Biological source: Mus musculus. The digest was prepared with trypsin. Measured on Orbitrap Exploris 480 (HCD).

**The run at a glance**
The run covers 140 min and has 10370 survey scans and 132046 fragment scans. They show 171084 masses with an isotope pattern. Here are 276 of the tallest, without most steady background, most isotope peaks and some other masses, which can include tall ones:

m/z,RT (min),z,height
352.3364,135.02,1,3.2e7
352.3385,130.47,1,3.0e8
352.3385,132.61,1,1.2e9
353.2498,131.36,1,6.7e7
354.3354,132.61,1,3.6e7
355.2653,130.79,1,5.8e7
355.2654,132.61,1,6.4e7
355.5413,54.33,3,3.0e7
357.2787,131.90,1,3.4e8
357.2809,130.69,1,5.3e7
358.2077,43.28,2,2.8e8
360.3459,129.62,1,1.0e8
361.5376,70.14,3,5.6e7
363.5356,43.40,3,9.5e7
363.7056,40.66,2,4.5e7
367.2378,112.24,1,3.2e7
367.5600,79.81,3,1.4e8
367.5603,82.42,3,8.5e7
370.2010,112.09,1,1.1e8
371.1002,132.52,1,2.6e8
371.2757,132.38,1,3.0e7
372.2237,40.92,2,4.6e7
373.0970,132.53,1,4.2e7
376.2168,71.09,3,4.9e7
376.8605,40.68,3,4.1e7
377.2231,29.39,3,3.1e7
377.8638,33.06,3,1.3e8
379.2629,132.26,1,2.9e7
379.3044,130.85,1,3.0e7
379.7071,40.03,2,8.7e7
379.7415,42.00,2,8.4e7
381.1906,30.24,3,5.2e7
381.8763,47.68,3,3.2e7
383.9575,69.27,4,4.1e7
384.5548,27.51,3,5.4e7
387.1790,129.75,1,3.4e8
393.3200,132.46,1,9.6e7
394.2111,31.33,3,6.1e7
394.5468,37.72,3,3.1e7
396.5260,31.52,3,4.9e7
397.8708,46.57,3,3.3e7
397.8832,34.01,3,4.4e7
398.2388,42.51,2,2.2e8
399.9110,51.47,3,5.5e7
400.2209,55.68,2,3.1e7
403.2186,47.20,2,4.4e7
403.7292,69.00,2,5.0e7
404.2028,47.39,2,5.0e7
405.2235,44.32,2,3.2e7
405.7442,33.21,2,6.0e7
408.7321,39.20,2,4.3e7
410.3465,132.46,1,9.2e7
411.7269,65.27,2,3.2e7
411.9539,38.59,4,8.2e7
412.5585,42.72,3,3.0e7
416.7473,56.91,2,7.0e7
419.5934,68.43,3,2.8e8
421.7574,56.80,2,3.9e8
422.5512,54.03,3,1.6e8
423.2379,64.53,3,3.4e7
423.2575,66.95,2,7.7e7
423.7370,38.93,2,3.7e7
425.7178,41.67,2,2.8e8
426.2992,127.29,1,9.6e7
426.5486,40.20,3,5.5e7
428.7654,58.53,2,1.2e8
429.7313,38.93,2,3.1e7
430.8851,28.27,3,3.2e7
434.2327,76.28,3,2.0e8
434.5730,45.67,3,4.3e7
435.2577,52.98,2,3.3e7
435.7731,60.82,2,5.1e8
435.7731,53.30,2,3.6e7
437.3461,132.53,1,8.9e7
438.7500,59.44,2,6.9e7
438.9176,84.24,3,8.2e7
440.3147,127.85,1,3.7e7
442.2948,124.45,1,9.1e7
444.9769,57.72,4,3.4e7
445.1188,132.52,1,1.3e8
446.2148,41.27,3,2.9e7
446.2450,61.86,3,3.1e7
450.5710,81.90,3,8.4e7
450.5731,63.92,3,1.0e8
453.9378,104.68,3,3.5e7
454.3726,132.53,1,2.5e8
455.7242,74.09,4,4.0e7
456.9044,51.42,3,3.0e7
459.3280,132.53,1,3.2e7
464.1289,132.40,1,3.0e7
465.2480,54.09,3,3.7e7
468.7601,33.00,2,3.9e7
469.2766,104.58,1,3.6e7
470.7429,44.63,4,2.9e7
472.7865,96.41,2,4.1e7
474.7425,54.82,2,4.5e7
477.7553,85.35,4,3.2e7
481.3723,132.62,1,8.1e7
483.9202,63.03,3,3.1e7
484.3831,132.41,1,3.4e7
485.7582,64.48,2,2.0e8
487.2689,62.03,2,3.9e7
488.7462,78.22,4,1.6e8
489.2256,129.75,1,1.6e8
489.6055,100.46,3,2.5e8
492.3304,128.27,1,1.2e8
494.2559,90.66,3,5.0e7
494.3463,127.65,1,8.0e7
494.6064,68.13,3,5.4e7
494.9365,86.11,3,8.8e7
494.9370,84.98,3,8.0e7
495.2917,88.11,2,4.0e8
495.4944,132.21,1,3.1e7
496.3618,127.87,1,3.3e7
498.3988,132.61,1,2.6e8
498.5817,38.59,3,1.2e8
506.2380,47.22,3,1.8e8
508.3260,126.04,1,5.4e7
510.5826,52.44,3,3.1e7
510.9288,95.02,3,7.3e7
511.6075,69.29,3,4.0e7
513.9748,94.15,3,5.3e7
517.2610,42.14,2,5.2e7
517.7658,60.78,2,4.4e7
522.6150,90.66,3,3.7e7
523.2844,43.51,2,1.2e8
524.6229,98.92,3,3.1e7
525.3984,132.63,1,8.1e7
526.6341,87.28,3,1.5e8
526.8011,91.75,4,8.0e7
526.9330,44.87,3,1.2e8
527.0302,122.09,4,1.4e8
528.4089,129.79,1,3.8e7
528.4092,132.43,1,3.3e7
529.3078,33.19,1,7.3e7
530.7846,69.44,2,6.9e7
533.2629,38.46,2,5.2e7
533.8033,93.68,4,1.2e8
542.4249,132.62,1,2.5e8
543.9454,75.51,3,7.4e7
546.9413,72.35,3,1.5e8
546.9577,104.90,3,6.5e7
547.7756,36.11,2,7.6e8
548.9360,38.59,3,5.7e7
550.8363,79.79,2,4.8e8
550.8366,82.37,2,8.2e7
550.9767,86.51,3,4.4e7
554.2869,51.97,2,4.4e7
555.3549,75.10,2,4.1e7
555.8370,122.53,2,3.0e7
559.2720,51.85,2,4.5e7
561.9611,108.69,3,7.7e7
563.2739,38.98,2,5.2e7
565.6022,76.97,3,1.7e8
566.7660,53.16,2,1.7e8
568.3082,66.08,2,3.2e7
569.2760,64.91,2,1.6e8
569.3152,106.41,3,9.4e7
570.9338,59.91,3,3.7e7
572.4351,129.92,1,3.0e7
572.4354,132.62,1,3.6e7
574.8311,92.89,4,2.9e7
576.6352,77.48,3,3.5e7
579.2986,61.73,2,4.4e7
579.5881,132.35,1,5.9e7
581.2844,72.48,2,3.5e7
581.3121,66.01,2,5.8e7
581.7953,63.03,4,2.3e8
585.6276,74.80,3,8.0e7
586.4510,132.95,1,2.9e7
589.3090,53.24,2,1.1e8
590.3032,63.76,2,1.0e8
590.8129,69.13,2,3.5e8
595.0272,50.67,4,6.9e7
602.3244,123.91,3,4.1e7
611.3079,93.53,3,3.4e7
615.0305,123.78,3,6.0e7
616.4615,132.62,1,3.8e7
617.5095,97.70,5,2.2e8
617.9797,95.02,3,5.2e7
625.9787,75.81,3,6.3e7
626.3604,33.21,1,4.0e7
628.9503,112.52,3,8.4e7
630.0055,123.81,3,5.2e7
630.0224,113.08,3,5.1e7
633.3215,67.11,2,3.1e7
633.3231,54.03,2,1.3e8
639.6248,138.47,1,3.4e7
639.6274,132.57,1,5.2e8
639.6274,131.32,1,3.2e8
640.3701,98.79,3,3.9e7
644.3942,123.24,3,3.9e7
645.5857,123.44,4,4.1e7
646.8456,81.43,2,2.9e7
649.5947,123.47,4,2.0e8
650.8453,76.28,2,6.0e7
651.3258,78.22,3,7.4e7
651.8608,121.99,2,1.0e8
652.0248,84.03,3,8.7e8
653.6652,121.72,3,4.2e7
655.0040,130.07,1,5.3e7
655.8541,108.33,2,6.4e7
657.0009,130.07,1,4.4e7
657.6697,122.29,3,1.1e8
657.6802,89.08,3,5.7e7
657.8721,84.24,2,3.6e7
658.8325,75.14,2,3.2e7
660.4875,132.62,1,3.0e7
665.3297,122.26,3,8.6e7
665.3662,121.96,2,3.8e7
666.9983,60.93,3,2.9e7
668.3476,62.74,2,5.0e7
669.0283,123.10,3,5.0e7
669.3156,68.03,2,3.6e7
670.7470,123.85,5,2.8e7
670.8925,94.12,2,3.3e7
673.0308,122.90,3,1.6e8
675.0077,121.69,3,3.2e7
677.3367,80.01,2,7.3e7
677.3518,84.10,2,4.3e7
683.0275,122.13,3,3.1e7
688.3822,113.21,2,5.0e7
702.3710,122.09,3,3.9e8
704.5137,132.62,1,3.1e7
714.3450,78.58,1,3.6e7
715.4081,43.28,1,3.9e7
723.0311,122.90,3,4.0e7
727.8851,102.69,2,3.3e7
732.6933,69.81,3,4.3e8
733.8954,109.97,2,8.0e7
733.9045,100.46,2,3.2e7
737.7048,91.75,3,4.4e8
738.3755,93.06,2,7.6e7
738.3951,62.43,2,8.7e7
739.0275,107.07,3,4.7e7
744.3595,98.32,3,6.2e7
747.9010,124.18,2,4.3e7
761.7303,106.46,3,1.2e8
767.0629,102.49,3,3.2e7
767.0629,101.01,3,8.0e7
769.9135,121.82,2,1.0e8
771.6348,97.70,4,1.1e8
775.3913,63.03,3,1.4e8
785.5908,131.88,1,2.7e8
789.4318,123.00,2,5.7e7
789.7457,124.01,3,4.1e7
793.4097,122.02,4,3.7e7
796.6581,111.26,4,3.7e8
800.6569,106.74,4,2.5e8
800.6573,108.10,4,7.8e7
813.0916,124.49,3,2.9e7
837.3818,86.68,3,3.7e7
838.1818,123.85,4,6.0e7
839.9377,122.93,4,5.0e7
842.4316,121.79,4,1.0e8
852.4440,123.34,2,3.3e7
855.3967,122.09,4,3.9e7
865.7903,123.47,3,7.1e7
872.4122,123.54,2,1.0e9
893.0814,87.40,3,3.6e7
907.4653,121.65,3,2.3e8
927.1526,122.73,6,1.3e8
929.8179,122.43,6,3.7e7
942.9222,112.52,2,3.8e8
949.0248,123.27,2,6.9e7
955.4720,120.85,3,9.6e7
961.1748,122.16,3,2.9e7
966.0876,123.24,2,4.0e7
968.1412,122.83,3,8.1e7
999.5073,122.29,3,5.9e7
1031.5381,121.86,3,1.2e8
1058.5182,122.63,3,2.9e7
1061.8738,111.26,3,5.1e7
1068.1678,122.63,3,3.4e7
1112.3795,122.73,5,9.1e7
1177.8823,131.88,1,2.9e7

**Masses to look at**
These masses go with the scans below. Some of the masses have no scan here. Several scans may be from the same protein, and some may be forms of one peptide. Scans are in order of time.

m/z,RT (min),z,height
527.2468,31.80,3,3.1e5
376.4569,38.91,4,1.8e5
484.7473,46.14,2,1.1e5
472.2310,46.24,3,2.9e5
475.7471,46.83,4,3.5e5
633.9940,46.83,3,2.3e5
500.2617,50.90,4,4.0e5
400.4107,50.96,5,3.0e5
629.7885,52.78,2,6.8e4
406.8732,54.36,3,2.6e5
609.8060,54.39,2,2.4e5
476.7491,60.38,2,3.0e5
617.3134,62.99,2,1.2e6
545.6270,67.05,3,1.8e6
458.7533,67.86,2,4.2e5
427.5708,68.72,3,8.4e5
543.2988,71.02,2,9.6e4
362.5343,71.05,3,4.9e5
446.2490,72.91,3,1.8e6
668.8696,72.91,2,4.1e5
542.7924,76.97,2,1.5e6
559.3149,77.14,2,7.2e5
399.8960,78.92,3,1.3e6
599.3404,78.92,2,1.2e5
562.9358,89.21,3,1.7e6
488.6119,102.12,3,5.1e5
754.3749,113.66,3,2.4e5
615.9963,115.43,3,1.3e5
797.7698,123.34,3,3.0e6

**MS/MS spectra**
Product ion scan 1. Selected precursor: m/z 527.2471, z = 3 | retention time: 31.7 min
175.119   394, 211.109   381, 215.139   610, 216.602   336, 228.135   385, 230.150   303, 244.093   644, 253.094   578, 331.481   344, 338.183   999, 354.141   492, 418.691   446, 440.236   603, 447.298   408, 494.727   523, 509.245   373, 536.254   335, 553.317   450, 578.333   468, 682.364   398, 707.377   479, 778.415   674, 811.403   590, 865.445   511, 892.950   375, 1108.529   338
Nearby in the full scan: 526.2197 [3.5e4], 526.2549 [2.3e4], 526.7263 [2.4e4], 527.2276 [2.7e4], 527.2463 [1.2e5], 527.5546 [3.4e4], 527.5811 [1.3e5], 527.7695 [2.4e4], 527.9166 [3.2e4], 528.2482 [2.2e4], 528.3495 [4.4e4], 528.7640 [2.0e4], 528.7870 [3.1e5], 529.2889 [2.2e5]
ID: LNEDENSAEMATKK
Posterior probability: 0.99
Protein: Sialoadhesin (Siglec1, Q62230)
What each peak is: b2-NH3 = 211.109 | b2 = 228.135 | y4 = 447.298 | y5 = 578.333 | y6 = 707.377 | y7 = 778.415 | y8 = 865.445 | y10 = 1108.529

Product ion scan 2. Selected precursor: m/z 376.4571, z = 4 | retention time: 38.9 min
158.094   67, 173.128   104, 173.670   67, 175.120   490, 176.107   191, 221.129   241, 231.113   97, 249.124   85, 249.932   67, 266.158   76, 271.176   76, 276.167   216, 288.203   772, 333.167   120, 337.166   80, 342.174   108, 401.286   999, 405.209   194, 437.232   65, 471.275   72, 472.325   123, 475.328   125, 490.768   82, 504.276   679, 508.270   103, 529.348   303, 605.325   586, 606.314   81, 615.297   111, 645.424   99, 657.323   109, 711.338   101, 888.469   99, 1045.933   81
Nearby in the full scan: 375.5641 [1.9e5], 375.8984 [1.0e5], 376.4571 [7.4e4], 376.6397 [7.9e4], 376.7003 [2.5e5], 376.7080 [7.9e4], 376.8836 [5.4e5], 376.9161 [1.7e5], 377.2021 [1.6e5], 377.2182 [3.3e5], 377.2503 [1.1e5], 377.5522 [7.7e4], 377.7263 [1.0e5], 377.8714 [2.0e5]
ID: no confident match

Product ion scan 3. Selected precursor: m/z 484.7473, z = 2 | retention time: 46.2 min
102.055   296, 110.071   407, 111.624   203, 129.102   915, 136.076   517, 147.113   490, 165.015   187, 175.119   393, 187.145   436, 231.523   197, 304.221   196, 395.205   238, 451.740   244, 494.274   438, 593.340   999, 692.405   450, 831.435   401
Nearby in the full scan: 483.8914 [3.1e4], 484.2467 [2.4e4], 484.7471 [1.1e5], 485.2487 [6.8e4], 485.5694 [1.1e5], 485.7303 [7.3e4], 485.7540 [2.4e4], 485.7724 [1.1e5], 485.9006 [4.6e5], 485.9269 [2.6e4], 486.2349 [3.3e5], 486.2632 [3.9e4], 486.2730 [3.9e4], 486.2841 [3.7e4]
ID: M(+15.99)EVVVYGR
Posterior probability: 0.99
Protein: Interferon-activable protein 204 (Ifi204, P0DOV2)
What each peak is: imm E = 102.055 | imm Y = 136.076 | y1 = 175.119 | y3 = 395.205 | y4 = 494.274 | y5 = 593.340 | y6 = 692.405

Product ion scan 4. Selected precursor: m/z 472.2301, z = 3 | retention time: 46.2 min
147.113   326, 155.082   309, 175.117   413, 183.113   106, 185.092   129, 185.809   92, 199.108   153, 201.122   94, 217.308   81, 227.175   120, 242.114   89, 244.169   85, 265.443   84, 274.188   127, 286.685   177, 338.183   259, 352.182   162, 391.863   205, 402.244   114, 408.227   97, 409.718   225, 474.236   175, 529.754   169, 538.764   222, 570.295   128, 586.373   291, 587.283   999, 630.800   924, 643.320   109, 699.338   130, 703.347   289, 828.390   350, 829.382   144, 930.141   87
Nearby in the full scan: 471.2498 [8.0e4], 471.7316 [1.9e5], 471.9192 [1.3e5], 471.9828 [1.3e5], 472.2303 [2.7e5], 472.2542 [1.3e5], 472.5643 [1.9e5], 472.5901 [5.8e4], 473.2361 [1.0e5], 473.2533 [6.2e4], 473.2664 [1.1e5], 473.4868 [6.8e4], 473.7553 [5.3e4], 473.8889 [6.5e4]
ID: GPSPEEMDIQRR
Posterior probability: 0.99
Protein: Ena/VASP-like protein (Evl, P70429)
What each peak is: b2 = 155.082 | y1 = 175.117 | int PS = 185.092 | b3 = 242.114 | y4++ = 286.685 | y9+++ = 391.863 | y6++ = 409.718 | y7++ = 474.236 | y8-H2O++ = 529.754 | y8++ = 538.764 | y9++ = 587.283 | y10++ = 630.800

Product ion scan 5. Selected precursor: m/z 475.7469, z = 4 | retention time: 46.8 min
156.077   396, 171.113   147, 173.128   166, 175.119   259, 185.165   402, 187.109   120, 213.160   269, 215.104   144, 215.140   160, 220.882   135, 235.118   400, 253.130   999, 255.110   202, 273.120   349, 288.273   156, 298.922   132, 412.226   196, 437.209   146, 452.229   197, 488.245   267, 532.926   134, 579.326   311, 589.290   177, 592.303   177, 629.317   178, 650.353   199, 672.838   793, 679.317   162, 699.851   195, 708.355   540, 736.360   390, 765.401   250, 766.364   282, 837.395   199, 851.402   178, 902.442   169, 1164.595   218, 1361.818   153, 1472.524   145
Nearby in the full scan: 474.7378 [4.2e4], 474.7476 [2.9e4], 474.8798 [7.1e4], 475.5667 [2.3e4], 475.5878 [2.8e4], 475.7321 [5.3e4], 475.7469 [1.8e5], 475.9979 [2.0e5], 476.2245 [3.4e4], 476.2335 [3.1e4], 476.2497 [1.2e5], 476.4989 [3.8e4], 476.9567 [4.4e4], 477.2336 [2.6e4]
ID: GSQLVASNQLHDAPTKPH
Posterior probability: 0.99
Protein: Sialoadhesin (Siglec1, Q62230)
What each peak is: y1 = 156.077 | int VA = 171.113 | int LV-CO = 185.165 | int LV = 213.160 | y2-H2O = 235.118 | y2 = 253.130 | b3-H2O = 255.110 | b3 = 273.120 | y5 = 579.326 | y11++ = 629.317 | y12++ = 672.838 | y13-NH3++ = 699.851 | y13++ = 708.355 | y8 = 902.442

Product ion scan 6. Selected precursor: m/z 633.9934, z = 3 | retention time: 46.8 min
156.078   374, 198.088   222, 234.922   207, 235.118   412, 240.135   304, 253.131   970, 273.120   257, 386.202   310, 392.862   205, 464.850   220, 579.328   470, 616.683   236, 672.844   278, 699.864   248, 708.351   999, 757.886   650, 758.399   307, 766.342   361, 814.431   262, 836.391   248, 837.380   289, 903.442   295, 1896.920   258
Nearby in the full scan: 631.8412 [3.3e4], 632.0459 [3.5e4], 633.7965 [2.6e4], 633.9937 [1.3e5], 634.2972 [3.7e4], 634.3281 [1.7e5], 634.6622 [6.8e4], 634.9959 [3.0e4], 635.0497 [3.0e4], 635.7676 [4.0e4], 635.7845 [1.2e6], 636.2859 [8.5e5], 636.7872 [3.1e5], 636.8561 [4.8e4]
The same neutral mass as scan 5, in a different charge state and at about the same time. Recurring here: that scan's b3, y1, y2, y5, y12++ and y13++.
ID: GSQLVASNQLHDAPTKPH
Posterior probability: 0.90
Protein: Sialoadhesin (Siglec1, Q62230)
What each peak is: y1 = 156.078 | y2-H2O = 235.118 | y2 = 253.131 | b3 = 273.120 | b4 = 386.202 | y5 = 579.328 | y12++ = 672.844 | y13++ = 708.351 | y14++ = 757.886 | y15++ = 814.431

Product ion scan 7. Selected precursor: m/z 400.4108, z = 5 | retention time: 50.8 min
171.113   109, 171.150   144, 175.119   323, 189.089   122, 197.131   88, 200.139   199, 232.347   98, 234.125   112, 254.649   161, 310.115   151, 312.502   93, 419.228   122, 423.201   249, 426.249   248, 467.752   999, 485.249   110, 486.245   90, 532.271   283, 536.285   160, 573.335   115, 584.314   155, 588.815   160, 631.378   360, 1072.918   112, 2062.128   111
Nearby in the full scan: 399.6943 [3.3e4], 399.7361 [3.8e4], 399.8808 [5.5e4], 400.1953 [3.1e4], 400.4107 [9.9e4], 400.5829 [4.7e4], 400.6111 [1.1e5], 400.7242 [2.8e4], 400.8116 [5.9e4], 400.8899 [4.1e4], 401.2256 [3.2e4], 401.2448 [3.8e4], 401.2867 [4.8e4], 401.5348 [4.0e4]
ID: GDHLLATNLEPQRPSHGR
Posterior probability: 0.90
Protein: Sialoadhesin (Siglec1, Q62230)
What each peak is: y1 = 175.119 | b3 = 310.115 | y7++ = 419.228 | b4 = 423.201 | y8++ = 467.752 | y9++ = 532.271 | b5 = 536.285 | y10++ = 588.815

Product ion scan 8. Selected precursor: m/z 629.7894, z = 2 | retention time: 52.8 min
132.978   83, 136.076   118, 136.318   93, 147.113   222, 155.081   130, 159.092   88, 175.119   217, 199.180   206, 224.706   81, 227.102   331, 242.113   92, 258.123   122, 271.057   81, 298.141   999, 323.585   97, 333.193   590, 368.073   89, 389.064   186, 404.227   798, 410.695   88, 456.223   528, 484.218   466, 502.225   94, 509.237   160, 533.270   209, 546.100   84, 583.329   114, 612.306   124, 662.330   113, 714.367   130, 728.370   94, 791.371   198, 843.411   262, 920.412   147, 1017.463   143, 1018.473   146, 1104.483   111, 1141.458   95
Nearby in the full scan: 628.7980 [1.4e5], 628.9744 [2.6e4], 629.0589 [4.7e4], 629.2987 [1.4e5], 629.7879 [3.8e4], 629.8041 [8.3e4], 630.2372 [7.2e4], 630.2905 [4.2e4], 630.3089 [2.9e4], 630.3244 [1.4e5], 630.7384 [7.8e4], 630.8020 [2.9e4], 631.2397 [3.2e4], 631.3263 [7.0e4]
Compared with scan 4, this peptide measures about 156.10 Da lighter. Recurring here: scan 4's b2, b3 and y1. Moved by the same mass, divided by the ion's charge: that scan's y9++ to 509.237 (y8++ here).
ID: GPSPEEMDIQR
Posterior probability: 0.99
Protein: Ena/VASP-like protein (Evl, P70429)
What each peak is: b2 = 155.081 | y1 = 175.119 | b3 = 242.113 | y8++ = 509.237 | y5 = 662.330 | y6 = 791.371 | y7 = 920.412 | y8 = 1017.463 | y8 13C = 1018.473

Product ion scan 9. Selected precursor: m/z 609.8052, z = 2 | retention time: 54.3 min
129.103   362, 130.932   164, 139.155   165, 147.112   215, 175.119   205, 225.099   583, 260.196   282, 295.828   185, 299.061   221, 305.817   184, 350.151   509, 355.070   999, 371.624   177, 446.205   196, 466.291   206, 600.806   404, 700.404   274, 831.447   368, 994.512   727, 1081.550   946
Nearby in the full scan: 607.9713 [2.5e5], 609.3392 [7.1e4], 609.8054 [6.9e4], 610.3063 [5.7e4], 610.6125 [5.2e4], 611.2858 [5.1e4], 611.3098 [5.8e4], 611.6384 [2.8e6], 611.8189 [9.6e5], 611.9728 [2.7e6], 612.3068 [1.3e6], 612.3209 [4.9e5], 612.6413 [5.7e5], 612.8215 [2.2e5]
ID: HSYMQVINAR
Posterior probability: 0.99
Protein: Interferon-activable protein 204 (Ifi204, P0DOV2)
What each peak is: y1 = 175.119 | b2 = 225.099 | parent-H2O++ = 600.806 | y6 = 700.404 | y7 = 831.447 | y8 = 994.512 | y9 = 1081.550

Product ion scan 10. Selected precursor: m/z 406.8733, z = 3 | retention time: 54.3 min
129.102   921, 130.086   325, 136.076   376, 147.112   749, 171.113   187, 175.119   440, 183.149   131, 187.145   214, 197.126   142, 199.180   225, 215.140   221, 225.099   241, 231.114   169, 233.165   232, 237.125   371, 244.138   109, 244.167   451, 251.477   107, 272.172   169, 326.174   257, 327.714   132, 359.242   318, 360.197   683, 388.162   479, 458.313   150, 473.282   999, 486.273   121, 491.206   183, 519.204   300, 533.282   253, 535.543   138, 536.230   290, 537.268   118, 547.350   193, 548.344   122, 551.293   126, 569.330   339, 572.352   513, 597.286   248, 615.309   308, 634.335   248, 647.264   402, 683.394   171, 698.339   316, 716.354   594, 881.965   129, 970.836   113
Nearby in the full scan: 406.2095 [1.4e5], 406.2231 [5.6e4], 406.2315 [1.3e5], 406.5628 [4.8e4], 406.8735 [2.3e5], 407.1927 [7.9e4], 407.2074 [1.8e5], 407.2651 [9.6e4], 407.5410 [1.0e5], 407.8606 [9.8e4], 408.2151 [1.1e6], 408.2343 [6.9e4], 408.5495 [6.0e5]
ID: HSYMQVINAR
Posterior probability: 0.99
Protein: Interferon-activable protein 204 (Ifi204, P0DOV2)
What each peak is: imm Y = 136.076 | y1 = 175.119 | b2 = 225.099 | y3 = 360.197 | b3 = 388.162 | y4 = 473.282 | a4 = 491.206 | b4 = 519.204 | y5 = 572.352 | b5 = 647.264 | y6-NH3 = 683.394

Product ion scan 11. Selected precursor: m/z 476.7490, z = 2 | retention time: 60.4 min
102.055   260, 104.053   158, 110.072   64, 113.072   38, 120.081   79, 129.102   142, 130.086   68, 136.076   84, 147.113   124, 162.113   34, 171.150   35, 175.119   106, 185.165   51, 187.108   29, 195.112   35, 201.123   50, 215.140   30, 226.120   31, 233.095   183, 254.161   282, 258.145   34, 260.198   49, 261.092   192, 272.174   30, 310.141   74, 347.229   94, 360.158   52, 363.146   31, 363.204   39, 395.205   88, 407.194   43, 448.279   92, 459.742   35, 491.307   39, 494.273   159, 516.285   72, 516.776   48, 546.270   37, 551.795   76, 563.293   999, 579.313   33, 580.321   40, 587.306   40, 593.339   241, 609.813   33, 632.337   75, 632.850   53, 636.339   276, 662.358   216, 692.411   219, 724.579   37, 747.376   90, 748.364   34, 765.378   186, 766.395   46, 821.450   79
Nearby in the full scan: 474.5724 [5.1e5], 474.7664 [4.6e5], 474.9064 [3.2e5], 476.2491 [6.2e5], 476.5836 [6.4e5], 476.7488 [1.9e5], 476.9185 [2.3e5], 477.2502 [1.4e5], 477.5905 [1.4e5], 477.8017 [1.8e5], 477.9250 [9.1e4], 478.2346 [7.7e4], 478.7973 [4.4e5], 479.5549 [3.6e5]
Compared with scan 3, this peptide measures about 16.00 Da lighter. Shared peaks include scan 3's y1, y3, y4, y5 and y6.
ID: MEVVVYGR
Posterior probability: 0.99
Protein: Interferon-activable protein 204 (Ifi204, P0DOV2)
What each peak is: imm E = 102.055 | imm M = 104.053 | imm Y = 136.076 | y1 = 175.119 | a2 = 233.095 | b2 = 261.092 | b3 = 360.158 | y3 = 395.205 | y4 = 494.273 | y5 = 593.339 | y6 = 692.411 | y7 = 821.450

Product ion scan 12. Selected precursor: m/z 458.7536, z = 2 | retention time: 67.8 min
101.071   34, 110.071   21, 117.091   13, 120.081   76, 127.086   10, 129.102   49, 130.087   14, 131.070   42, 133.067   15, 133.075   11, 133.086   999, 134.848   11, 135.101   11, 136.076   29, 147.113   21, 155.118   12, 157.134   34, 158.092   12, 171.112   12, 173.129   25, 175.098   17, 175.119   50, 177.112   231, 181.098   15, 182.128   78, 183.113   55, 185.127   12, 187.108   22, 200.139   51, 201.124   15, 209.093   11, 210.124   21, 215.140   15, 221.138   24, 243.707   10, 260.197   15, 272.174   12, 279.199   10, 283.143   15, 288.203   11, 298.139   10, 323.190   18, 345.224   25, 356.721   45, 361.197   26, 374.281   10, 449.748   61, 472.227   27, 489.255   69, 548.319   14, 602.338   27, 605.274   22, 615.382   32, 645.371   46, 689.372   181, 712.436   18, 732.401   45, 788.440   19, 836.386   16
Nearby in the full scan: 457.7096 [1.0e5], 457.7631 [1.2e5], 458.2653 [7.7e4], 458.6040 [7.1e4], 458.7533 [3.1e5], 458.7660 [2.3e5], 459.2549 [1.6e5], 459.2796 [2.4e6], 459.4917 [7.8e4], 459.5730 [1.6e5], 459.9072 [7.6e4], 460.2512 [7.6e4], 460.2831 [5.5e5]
ID: QVSLQWR
Posterior probability: 0.99
Protein: Sialoadhesin (Siglec1, Q62230)
What each peak is: a1 = 101.071 | y1-NH3 = 158.092 | y1 = 175.119 | a2 = 200.139 | b2-H2O = 210.124 | b3-NH3 = 298.139 | y2 = 361.197 | parent-H2O++ = 449.748 | y3-NH3 = 472.227 | y3 = 489.255 | y4 = 602.338 | y5 = 689.372 | y6 = 788.440

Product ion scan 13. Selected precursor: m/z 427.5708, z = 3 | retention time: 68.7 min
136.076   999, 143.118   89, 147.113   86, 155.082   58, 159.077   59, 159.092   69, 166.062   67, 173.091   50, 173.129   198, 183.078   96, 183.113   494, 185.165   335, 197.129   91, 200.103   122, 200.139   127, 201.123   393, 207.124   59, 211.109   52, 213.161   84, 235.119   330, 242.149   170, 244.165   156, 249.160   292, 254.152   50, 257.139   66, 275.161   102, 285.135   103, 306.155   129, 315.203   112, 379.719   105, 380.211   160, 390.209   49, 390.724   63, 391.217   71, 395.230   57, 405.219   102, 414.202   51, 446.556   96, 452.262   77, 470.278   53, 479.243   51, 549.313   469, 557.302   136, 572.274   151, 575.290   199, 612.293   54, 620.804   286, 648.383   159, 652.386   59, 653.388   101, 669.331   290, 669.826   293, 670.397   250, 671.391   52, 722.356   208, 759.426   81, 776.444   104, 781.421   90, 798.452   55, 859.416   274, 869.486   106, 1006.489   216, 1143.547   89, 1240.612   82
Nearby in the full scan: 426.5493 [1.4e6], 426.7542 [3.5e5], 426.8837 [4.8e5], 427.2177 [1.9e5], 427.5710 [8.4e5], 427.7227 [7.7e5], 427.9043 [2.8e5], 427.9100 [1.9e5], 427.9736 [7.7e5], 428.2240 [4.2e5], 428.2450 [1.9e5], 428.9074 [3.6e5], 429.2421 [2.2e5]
ID: EVYLQVPHAPK
Posterior probability: 0.99
Protein: Sialoadhesin (Siglec1, Q62230)
What each peak is: imm Y = 136.076 | y1 = 147.113 | a2 = 201.123 | b2-H2O = 211.109 | y2 = 244.165 | y5++ = 275.161 | int PHA = 306.155 | y3 = 315.203 | y7-NH3++ = 380.211 | y4 = 452.262 | y5 = 549.313 | y6 = 648.383 | y7 = 776.444
Probably mixed in: VLSAPPHFHFGQTNR (4+, m/z 427.72): b2 = 213.161 | y3 = 390.209 | y5 = 575.290 | y6 = 722.356 | y7 = 859.416 | y8 = 1006.489 | y9 = 1143.547

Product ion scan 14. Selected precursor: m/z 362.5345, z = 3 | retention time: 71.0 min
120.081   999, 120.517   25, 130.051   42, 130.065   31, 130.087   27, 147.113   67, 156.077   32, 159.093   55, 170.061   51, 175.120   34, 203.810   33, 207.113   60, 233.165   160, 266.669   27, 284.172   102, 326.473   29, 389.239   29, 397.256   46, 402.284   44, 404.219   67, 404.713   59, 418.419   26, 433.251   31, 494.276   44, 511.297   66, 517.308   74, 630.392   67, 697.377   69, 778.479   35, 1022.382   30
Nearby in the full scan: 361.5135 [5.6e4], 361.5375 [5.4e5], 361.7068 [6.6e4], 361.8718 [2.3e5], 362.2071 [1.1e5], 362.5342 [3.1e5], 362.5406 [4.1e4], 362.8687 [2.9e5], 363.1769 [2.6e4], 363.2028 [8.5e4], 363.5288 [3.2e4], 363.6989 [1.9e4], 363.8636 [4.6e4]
ID: FIQWNIHK
Posterior probability: 0.99
Protein: WD repeat-containing protein 91 (Wdr91, Q7TMQ7)
What each peak is: imm F = 120.081 | y1-NH3 = 130.087 | y1 = 147.113 | imm W = 159.093 | a2 = 233.165 | y2 = 284.172 | y3 = 397.256 | y6-NH3++ = 404.713 | y4-NH3 = 494.276 | y4 = 511.297 | y5 = 697.377

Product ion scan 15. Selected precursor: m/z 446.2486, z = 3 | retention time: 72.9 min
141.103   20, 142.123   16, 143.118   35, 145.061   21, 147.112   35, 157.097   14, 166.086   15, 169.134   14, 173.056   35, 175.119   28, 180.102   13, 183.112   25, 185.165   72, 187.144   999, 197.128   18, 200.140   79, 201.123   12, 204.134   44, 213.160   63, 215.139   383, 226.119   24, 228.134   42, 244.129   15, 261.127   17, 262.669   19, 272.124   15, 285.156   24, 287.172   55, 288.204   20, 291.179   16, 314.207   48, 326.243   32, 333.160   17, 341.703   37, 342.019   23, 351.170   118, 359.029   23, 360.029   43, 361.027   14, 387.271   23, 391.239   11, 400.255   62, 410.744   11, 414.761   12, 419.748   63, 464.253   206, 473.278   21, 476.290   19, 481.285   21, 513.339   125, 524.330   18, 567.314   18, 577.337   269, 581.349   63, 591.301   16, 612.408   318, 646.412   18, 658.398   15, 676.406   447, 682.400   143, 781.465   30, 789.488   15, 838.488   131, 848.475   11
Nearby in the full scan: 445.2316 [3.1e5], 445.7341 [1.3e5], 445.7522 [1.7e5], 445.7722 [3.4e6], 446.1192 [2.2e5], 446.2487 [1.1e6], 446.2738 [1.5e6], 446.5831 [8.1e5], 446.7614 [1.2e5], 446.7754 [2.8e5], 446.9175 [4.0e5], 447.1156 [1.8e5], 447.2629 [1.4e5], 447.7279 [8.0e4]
ID: DGVNLGVTGHVLR
Posterior probability: 0.99
Protein: Sialoadhesin (Siglec1, Q62230)
What each peak is: a2 = 145.061 | b2 = 173.056 | y1 = 175.119 | a3 = 244.129 | y4++ = 262.669 | b3 = 272.124 | y2 = 288.204 | y5++ = 291.179 | y6++ = 341.703 | y3 = 387.271 | y7++ = 391.239 | y8-H2O++ = 410.744 | y8++ = 419.748 | y9++ = 476.290 | y4 = 524.330 | y5 = 581.349 | y6 = 682.400 | y7 = 781.465 | y8 = 838.488
Probably mixed in: TLVLLM(+15.99)GK (2+, m/z 445.77): y1 = 147.112 | y2 = 204.134 | b2 = 215.139 | b3 = 314.207 | y3 = 351.170 | y4 = 464.253 | y5 = 577.337 | y6 = 676.406 | y7 = 789.488

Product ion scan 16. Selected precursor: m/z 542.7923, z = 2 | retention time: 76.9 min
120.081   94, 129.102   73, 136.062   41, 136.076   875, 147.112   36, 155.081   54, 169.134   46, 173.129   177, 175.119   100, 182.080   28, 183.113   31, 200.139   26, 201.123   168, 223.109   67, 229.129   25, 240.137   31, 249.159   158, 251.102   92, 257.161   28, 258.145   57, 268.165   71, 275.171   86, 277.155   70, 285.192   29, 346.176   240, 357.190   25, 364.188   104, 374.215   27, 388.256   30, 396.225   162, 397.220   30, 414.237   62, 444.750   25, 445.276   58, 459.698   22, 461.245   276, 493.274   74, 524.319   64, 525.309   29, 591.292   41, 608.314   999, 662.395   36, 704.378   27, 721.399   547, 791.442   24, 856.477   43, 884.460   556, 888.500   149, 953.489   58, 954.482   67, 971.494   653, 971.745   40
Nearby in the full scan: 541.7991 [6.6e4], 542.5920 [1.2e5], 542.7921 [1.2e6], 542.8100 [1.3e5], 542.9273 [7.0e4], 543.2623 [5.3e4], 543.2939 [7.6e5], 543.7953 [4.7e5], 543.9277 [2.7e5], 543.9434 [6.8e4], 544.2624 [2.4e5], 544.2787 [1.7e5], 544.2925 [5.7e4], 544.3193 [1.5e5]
ID: ISYLFSQAR
Posterior probability: 0.99
Protein: Interferon-activable protein 204 (Ifi204, P0DOV2)
What each peak is: imm F = 120.081 | imm Y = 136.076 | a2 = 173.129 | y1 = 175.119 | b2-H2O = 183.113 | b2 = 201.123 | int SY-CO = 223.109 | y2-NH3 = 229.129 | int YL-CO = 249.159 | int SY = 251.102 | int YL = 277.155 | b3-H2O = 346.176 | y3-NH3 = 357.190 | b3 = 364.188 | y3 = 374.215 | y4 = 461.245 | y5-NH3 = 591.292 | y5 = 608.314 | y6-NH3 = 704.378 | y6 = 721.399 | y7 = 884.460 | y8-H2O = 953.489 | y8 = 971.494

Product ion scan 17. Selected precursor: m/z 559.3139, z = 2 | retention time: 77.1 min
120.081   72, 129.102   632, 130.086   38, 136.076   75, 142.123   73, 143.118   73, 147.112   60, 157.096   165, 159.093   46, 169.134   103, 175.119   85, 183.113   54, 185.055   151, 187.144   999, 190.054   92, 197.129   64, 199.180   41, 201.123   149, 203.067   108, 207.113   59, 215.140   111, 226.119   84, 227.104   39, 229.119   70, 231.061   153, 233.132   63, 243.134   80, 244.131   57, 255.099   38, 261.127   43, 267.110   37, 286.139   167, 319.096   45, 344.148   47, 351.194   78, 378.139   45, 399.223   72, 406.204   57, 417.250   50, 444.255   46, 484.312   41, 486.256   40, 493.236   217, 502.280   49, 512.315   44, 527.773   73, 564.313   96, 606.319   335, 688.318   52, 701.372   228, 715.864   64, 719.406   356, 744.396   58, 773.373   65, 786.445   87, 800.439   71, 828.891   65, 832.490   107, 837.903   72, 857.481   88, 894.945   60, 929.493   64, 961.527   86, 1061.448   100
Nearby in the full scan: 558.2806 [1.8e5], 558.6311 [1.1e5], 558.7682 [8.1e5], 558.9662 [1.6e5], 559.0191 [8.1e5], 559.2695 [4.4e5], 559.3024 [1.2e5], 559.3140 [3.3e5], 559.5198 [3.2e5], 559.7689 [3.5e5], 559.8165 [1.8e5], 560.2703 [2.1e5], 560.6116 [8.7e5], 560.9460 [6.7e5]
ID: GVEILLSSSGR
Posterior probability: 0.99
Protein: Sialoadhesin (Siglec1, Q62230)
What each peak is: a2 = 129.102 | b2 = 157.096 | y1 = 175.119 | b3 = 286.139 | b4 = 399.223 | y4 = 406.204 | a5 = 484.312 | y5 = 493.236 | b5 = 512.315 | y6 = 606.319 | y7 = 719.406 | y8 = 832.490 | y9 = 961.527

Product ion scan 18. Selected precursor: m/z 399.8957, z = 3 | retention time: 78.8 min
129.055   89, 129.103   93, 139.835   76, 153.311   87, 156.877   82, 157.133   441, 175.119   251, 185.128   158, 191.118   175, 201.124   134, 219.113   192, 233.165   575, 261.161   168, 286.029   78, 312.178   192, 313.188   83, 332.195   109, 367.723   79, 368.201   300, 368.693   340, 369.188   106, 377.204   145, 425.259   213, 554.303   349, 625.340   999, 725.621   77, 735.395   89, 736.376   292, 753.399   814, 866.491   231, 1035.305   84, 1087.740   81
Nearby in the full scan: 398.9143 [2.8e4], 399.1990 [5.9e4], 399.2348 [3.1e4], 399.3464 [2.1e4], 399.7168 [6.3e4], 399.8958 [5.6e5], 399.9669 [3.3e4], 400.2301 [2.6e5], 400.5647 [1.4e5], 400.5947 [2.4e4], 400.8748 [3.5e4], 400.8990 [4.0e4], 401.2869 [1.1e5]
ID: LFALQAEIHR
Posterior probability: 0.99
Protein: WD repeat-containing protein 91 (Wdr91, Q7TMQ7)
What each peak is: int AL-CO = 157.133 | y1 = 175.119 | int AL = 185.128 | int FA-CO = 191.118 | int FA = 219.113 | a2 = 233.165 | b2 = 261.161 | y2 = 312.178 | int ALQ = 313.188 | b3 = 332.195 | y6-H2O++ = 368.201 | y6-NH3++ = 368.693 | y6++ = 377.204 | y3 = 425.259 | y4 = 554.303 | y5 = 625.340 | y6-H2O = 735.395 | y6-NH3 = 736.376 | y6 = 753.399 | y7 = 866.491

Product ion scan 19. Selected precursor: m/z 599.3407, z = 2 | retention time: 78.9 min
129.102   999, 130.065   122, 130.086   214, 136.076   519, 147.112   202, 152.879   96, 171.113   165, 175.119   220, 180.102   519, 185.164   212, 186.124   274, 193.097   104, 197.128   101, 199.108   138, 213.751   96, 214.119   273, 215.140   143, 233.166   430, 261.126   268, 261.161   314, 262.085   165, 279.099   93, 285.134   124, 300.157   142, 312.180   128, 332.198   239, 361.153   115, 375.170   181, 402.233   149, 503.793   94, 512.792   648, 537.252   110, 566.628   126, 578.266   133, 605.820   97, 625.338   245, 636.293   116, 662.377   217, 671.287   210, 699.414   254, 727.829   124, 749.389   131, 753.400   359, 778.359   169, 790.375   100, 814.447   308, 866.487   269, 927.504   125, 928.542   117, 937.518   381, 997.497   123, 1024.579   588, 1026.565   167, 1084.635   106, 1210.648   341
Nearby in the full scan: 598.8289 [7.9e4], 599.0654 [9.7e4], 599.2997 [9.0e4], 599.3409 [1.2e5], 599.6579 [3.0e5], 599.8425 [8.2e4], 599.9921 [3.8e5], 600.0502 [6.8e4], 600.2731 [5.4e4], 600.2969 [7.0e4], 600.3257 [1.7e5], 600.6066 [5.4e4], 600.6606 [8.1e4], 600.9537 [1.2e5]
Same neutral mass as scan 18, in a different charge state and at about the same time. Shared peaks include scan 18's b2, b3, y1, y2, y5, y6 and y7.
ID: LFALQAEIHR
Posterior probability: 0.99
Protein: WD repeat-containing protein 91 (Wdr91, Q7TMQ7)
What each peak is: y1 = 175.119 | a2 = 233.166 | b2 = 261.161 | y2 = 312.180 | b3 = 332.198 | y5 = 625.338 | y6 = 753.400 | y7 = 866.487 | y8 = 937.518
Probably mixed in: IM(+15.99)NVIGEPIDERGPIK (3+, m/z 599.66): y1 = 147.112 | b2 = 261.126 | b3 = 375.170 | y6 = 699.414 | y7 = 814.447 | y9 = 1024.579 | y11 = 1210.648

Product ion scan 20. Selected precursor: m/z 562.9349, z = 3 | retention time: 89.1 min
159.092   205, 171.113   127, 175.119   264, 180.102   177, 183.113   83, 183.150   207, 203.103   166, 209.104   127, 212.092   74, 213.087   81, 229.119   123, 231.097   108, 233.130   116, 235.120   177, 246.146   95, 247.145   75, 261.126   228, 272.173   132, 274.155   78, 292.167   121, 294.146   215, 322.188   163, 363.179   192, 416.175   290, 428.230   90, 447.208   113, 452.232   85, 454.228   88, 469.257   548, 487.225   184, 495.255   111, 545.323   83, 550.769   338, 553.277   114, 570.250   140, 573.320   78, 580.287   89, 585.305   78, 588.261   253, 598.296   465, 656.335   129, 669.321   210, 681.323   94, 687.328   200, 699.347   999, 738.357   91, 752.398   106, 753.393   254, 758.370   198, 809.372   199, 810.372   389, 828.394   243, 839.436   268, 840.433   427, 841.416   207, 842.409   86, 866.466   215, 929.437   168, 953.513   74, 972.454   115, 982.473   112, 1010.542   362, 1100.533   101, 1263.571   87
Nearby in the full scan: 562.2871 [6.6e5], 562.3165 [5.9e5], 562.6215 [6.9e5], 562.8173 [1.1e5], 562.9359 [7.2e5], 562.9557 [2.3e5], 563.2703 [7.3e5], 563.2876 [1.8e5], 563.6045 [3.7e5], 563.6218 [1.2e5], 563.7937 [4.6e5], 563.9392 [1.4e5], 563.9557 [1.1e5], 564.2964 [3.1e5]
ID: MFHATVATETEFFR
Posterior probability: 0.99
Protein: Interferon-activable protein 204 (Ifi204, P0DOV2) (or a close relative)
What each peak is: int VA = 171.113 | y1 = 175.119 | int TE-CO = 203.103 | int HA = 209.104 | int TE-H2O = 213.087 | int TE = 231.097 | y2 = 322.188 | b3 = 416.175 | y3-NH3 = 452.232 | y3 = 469.257 | b5-H2O = 570.250 | y4-H2O = 580.287 | b5 = 588.261 | y4 = 598.296 | b6-H2O = 669.321 | b6 = 687.328 | y5 = 699.347 | b7 = 758.370 | y6-H2O = 810.372 | y6 = 828.394 | y7 = 929.437 | y8-H2O = 982.473

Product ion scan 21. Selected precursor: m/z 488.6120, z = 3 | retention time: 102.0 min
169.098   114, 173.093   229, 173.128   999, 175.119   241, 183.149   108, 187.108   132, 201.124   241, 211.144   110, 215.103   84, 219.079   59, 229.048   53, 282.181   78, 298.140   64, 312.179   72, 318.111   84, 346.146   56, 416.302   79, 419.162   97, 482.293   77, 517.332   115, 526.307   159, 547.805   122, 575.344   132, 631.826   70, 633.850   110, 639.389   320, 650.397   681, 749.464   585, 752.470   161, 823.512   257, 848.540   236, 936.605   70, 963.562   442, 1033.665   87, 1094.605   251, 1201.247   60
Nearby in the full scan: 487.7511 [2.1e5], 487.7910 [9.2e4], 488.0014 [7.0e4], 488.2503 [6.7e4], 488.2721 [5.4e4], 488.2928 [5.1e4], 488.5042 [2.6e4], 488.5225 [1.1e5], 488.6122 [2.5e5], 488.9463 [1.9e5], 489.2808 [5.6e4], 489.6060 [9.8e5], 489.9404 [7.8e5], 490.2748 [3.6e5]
ID: VDSEPLAILTLHR
Posterior probability: 0.99
Protein: Sialoadhesin (Siglec1, Q62230)
What each peak is: y1 = 175.119 | a2 = 187.108 | b2 = 215.103 | int PLA = 282.181 | y2 = 312.179 | y9++ = 517.332 | y4 = 526.307 | y5 = 639.389 | y6 = 752.470 | y7 = 823.512 | y8 = 936.605 | y9 = 1033.665
Probably mixed in: TVTAMDVVYALKR (3+, m/z 489.61): b2 = 201.124 | y5 = 650.397 | y6 = 749.464 | y7 = 848.540 | y8 = 963.562 | y9 = 1094.605

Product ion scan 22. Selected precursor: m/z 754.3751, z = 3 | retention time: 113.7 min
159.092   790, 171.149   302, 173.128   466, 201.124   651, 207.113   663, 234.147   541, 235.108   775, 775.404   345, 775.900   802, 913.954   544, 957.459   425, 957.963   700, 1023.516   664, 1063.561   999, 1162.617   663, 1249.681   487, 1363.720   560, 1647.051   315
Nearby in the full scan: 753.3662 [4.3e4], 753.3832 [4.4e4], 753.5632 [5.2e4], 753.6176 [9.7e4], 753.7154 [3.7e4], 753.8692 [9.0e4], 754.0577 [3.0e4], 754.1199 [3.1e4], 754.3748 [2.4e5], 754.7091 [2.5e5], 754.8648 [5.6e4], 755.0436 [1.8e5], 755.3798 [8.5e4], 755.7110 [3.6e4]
ID: FSLSGGYWNSVSDTAKDLVSK
Posterior probability: 0.90
Protein: Ribosomal protein S6 kinase alpha-3 (Rps6ka3, P18654)
What each peak is: imm W = 159.092 | int SL-CO = 173.128 | int SL = 201.124 | a2 = 207.113 | y2 = 234.147 | b2 = 235.108 | y14++ = 775.404 | y17++ = 913.954 | y18++ = 957.459 | y18++ 13C = 957.963 | y10 = 1063.561 | y11 = 1162.617 | y12 = 1249.681 | y13 = 1363.720

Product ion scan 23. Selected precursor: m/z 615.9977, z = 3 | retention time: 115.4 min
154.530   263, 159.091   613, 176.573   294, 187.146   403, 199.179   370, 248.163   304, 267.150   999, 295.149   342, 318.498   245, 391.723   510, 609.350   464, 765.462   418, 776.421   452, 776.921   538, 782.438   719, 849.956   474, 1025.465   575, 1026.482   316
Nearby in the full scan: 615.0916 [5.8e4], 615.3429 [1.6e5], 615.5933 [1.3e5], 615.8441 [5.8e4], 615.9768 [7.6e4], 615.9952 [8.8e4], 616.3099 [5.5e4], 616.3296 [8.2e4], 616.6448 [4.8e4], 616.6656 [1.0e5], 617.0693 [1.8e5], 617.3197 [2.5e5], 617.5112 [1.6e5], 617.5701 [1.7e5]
ID: FFSEREASAVLFTITK
Posterior probability: 0.90
Protein: Ribosomal protein S6 kinase alpha-3 (Rps6ka3, P18654)
What each peak is: y2 = 248.163 | a2 = 267.150 | b2 = 295.149 | y5 = 609.350 | y14++ = 776.421 | y14++ 13C = 776.921 | y15++ = 849.956 | b9 = 1025.465

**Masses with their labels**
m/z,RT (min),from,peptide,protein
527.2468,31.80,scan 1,LNEDENSAEMATKK,Siglec1
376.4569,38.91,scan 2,no label,-
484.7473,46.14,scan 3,M(+15.99)EVVVYGR,Ifi204
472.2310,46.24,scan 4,GPSPEEMDIQRR,Evl
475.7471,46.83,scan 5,GSQLVASNQLHDAPTKPH,Siglec1
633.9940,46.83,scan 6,GSQLVASNQLHDAPTKPH,Siglec1
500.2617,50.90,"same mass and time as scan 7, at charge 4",GDHLLATNLEPQRPSHGR,Siglec1
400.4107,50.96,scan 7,GDHLLATNLEPQRPSHGR,Siglec1
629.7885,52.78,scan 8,GPSPEEMDIQR,Evl
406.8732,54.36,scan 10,HSYMQVINAR,Ifi204
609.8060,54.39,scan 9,HSYMQVINAR,Ifi204
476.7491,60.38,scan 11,MEVVVYGR,Ifi204
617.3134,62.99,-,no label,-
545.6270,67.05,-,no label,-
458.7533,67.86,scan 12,QVSLQWR,Siglec1
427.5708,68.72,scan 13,EVYLQVPHAPK,Siglec1
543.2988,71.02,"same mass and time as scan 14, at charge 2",FIQWNIHK,Wdr91
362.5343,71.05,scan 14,FIQWNIHK,Wdr91
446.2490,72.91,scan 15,DGVNLGVTGHVLR,Siglec1
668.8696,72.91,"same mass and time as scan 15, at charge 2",DGVNLGVTGHVLR,Siglec1
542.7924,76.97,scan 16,ISYLFSQAR,Ifi204
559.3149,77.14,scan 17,GVEILLSSSGR,Siglec1
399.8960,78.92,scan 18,LFALQAEIHR,Wdr91
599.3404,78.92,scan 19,LFALQAEIHR,Wdr91
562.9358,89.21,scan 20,MFHATVATETEFFR,Ifi204 (or a close relative)
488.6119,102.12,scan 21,VDSEPLAILTLHR,Siglec1
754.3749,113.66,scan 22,FSLSGGYWNSVSDTAKDLVSK,Rps6ka3
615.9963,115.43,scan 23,FFSEREASAVLFTITK,Rps6ka3
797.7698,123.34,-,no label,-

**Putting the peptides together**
- Scans 1, 5, 6, 7, 12, 13, 15, 17 and 21: 8 peptides of Sialoadhesin (Siglec1, Q62230). These scans cover residues 171-177, 230-251, 280-292, 828-845, 1554-1584 and 1671-1684 of its 1695 residues.
- Scans 3, 9, 10, 11, 16 and 20: 4 peptides of Interferon-activable protein 204 (Ifi204, P0DOV2). These scans cover residues 454-467, 530-538, 569-576 and 609-618 of its 619 residues. 1 of the peptides could also come from a close relative.
- Scans 4 and 8: 2 peptides of Ena/VASP-like protein (Evl, P70429). These scans cover residues 128-139 of its 414 residues.
- Scans 14, 18 and 19: 2 peptides of WD repeat-containing protein 91 (Wdr91, Q7TMQ7). These scans cover residues 199-208 and 629-636 of its 748 residues.
- Scans 22 and 23: 2 peptides of Ribosomal protein S6 kinase alpha-3 (Rps6ka3, P18654). These scans cover residues 510-525 and 638-658 of its 740 residues.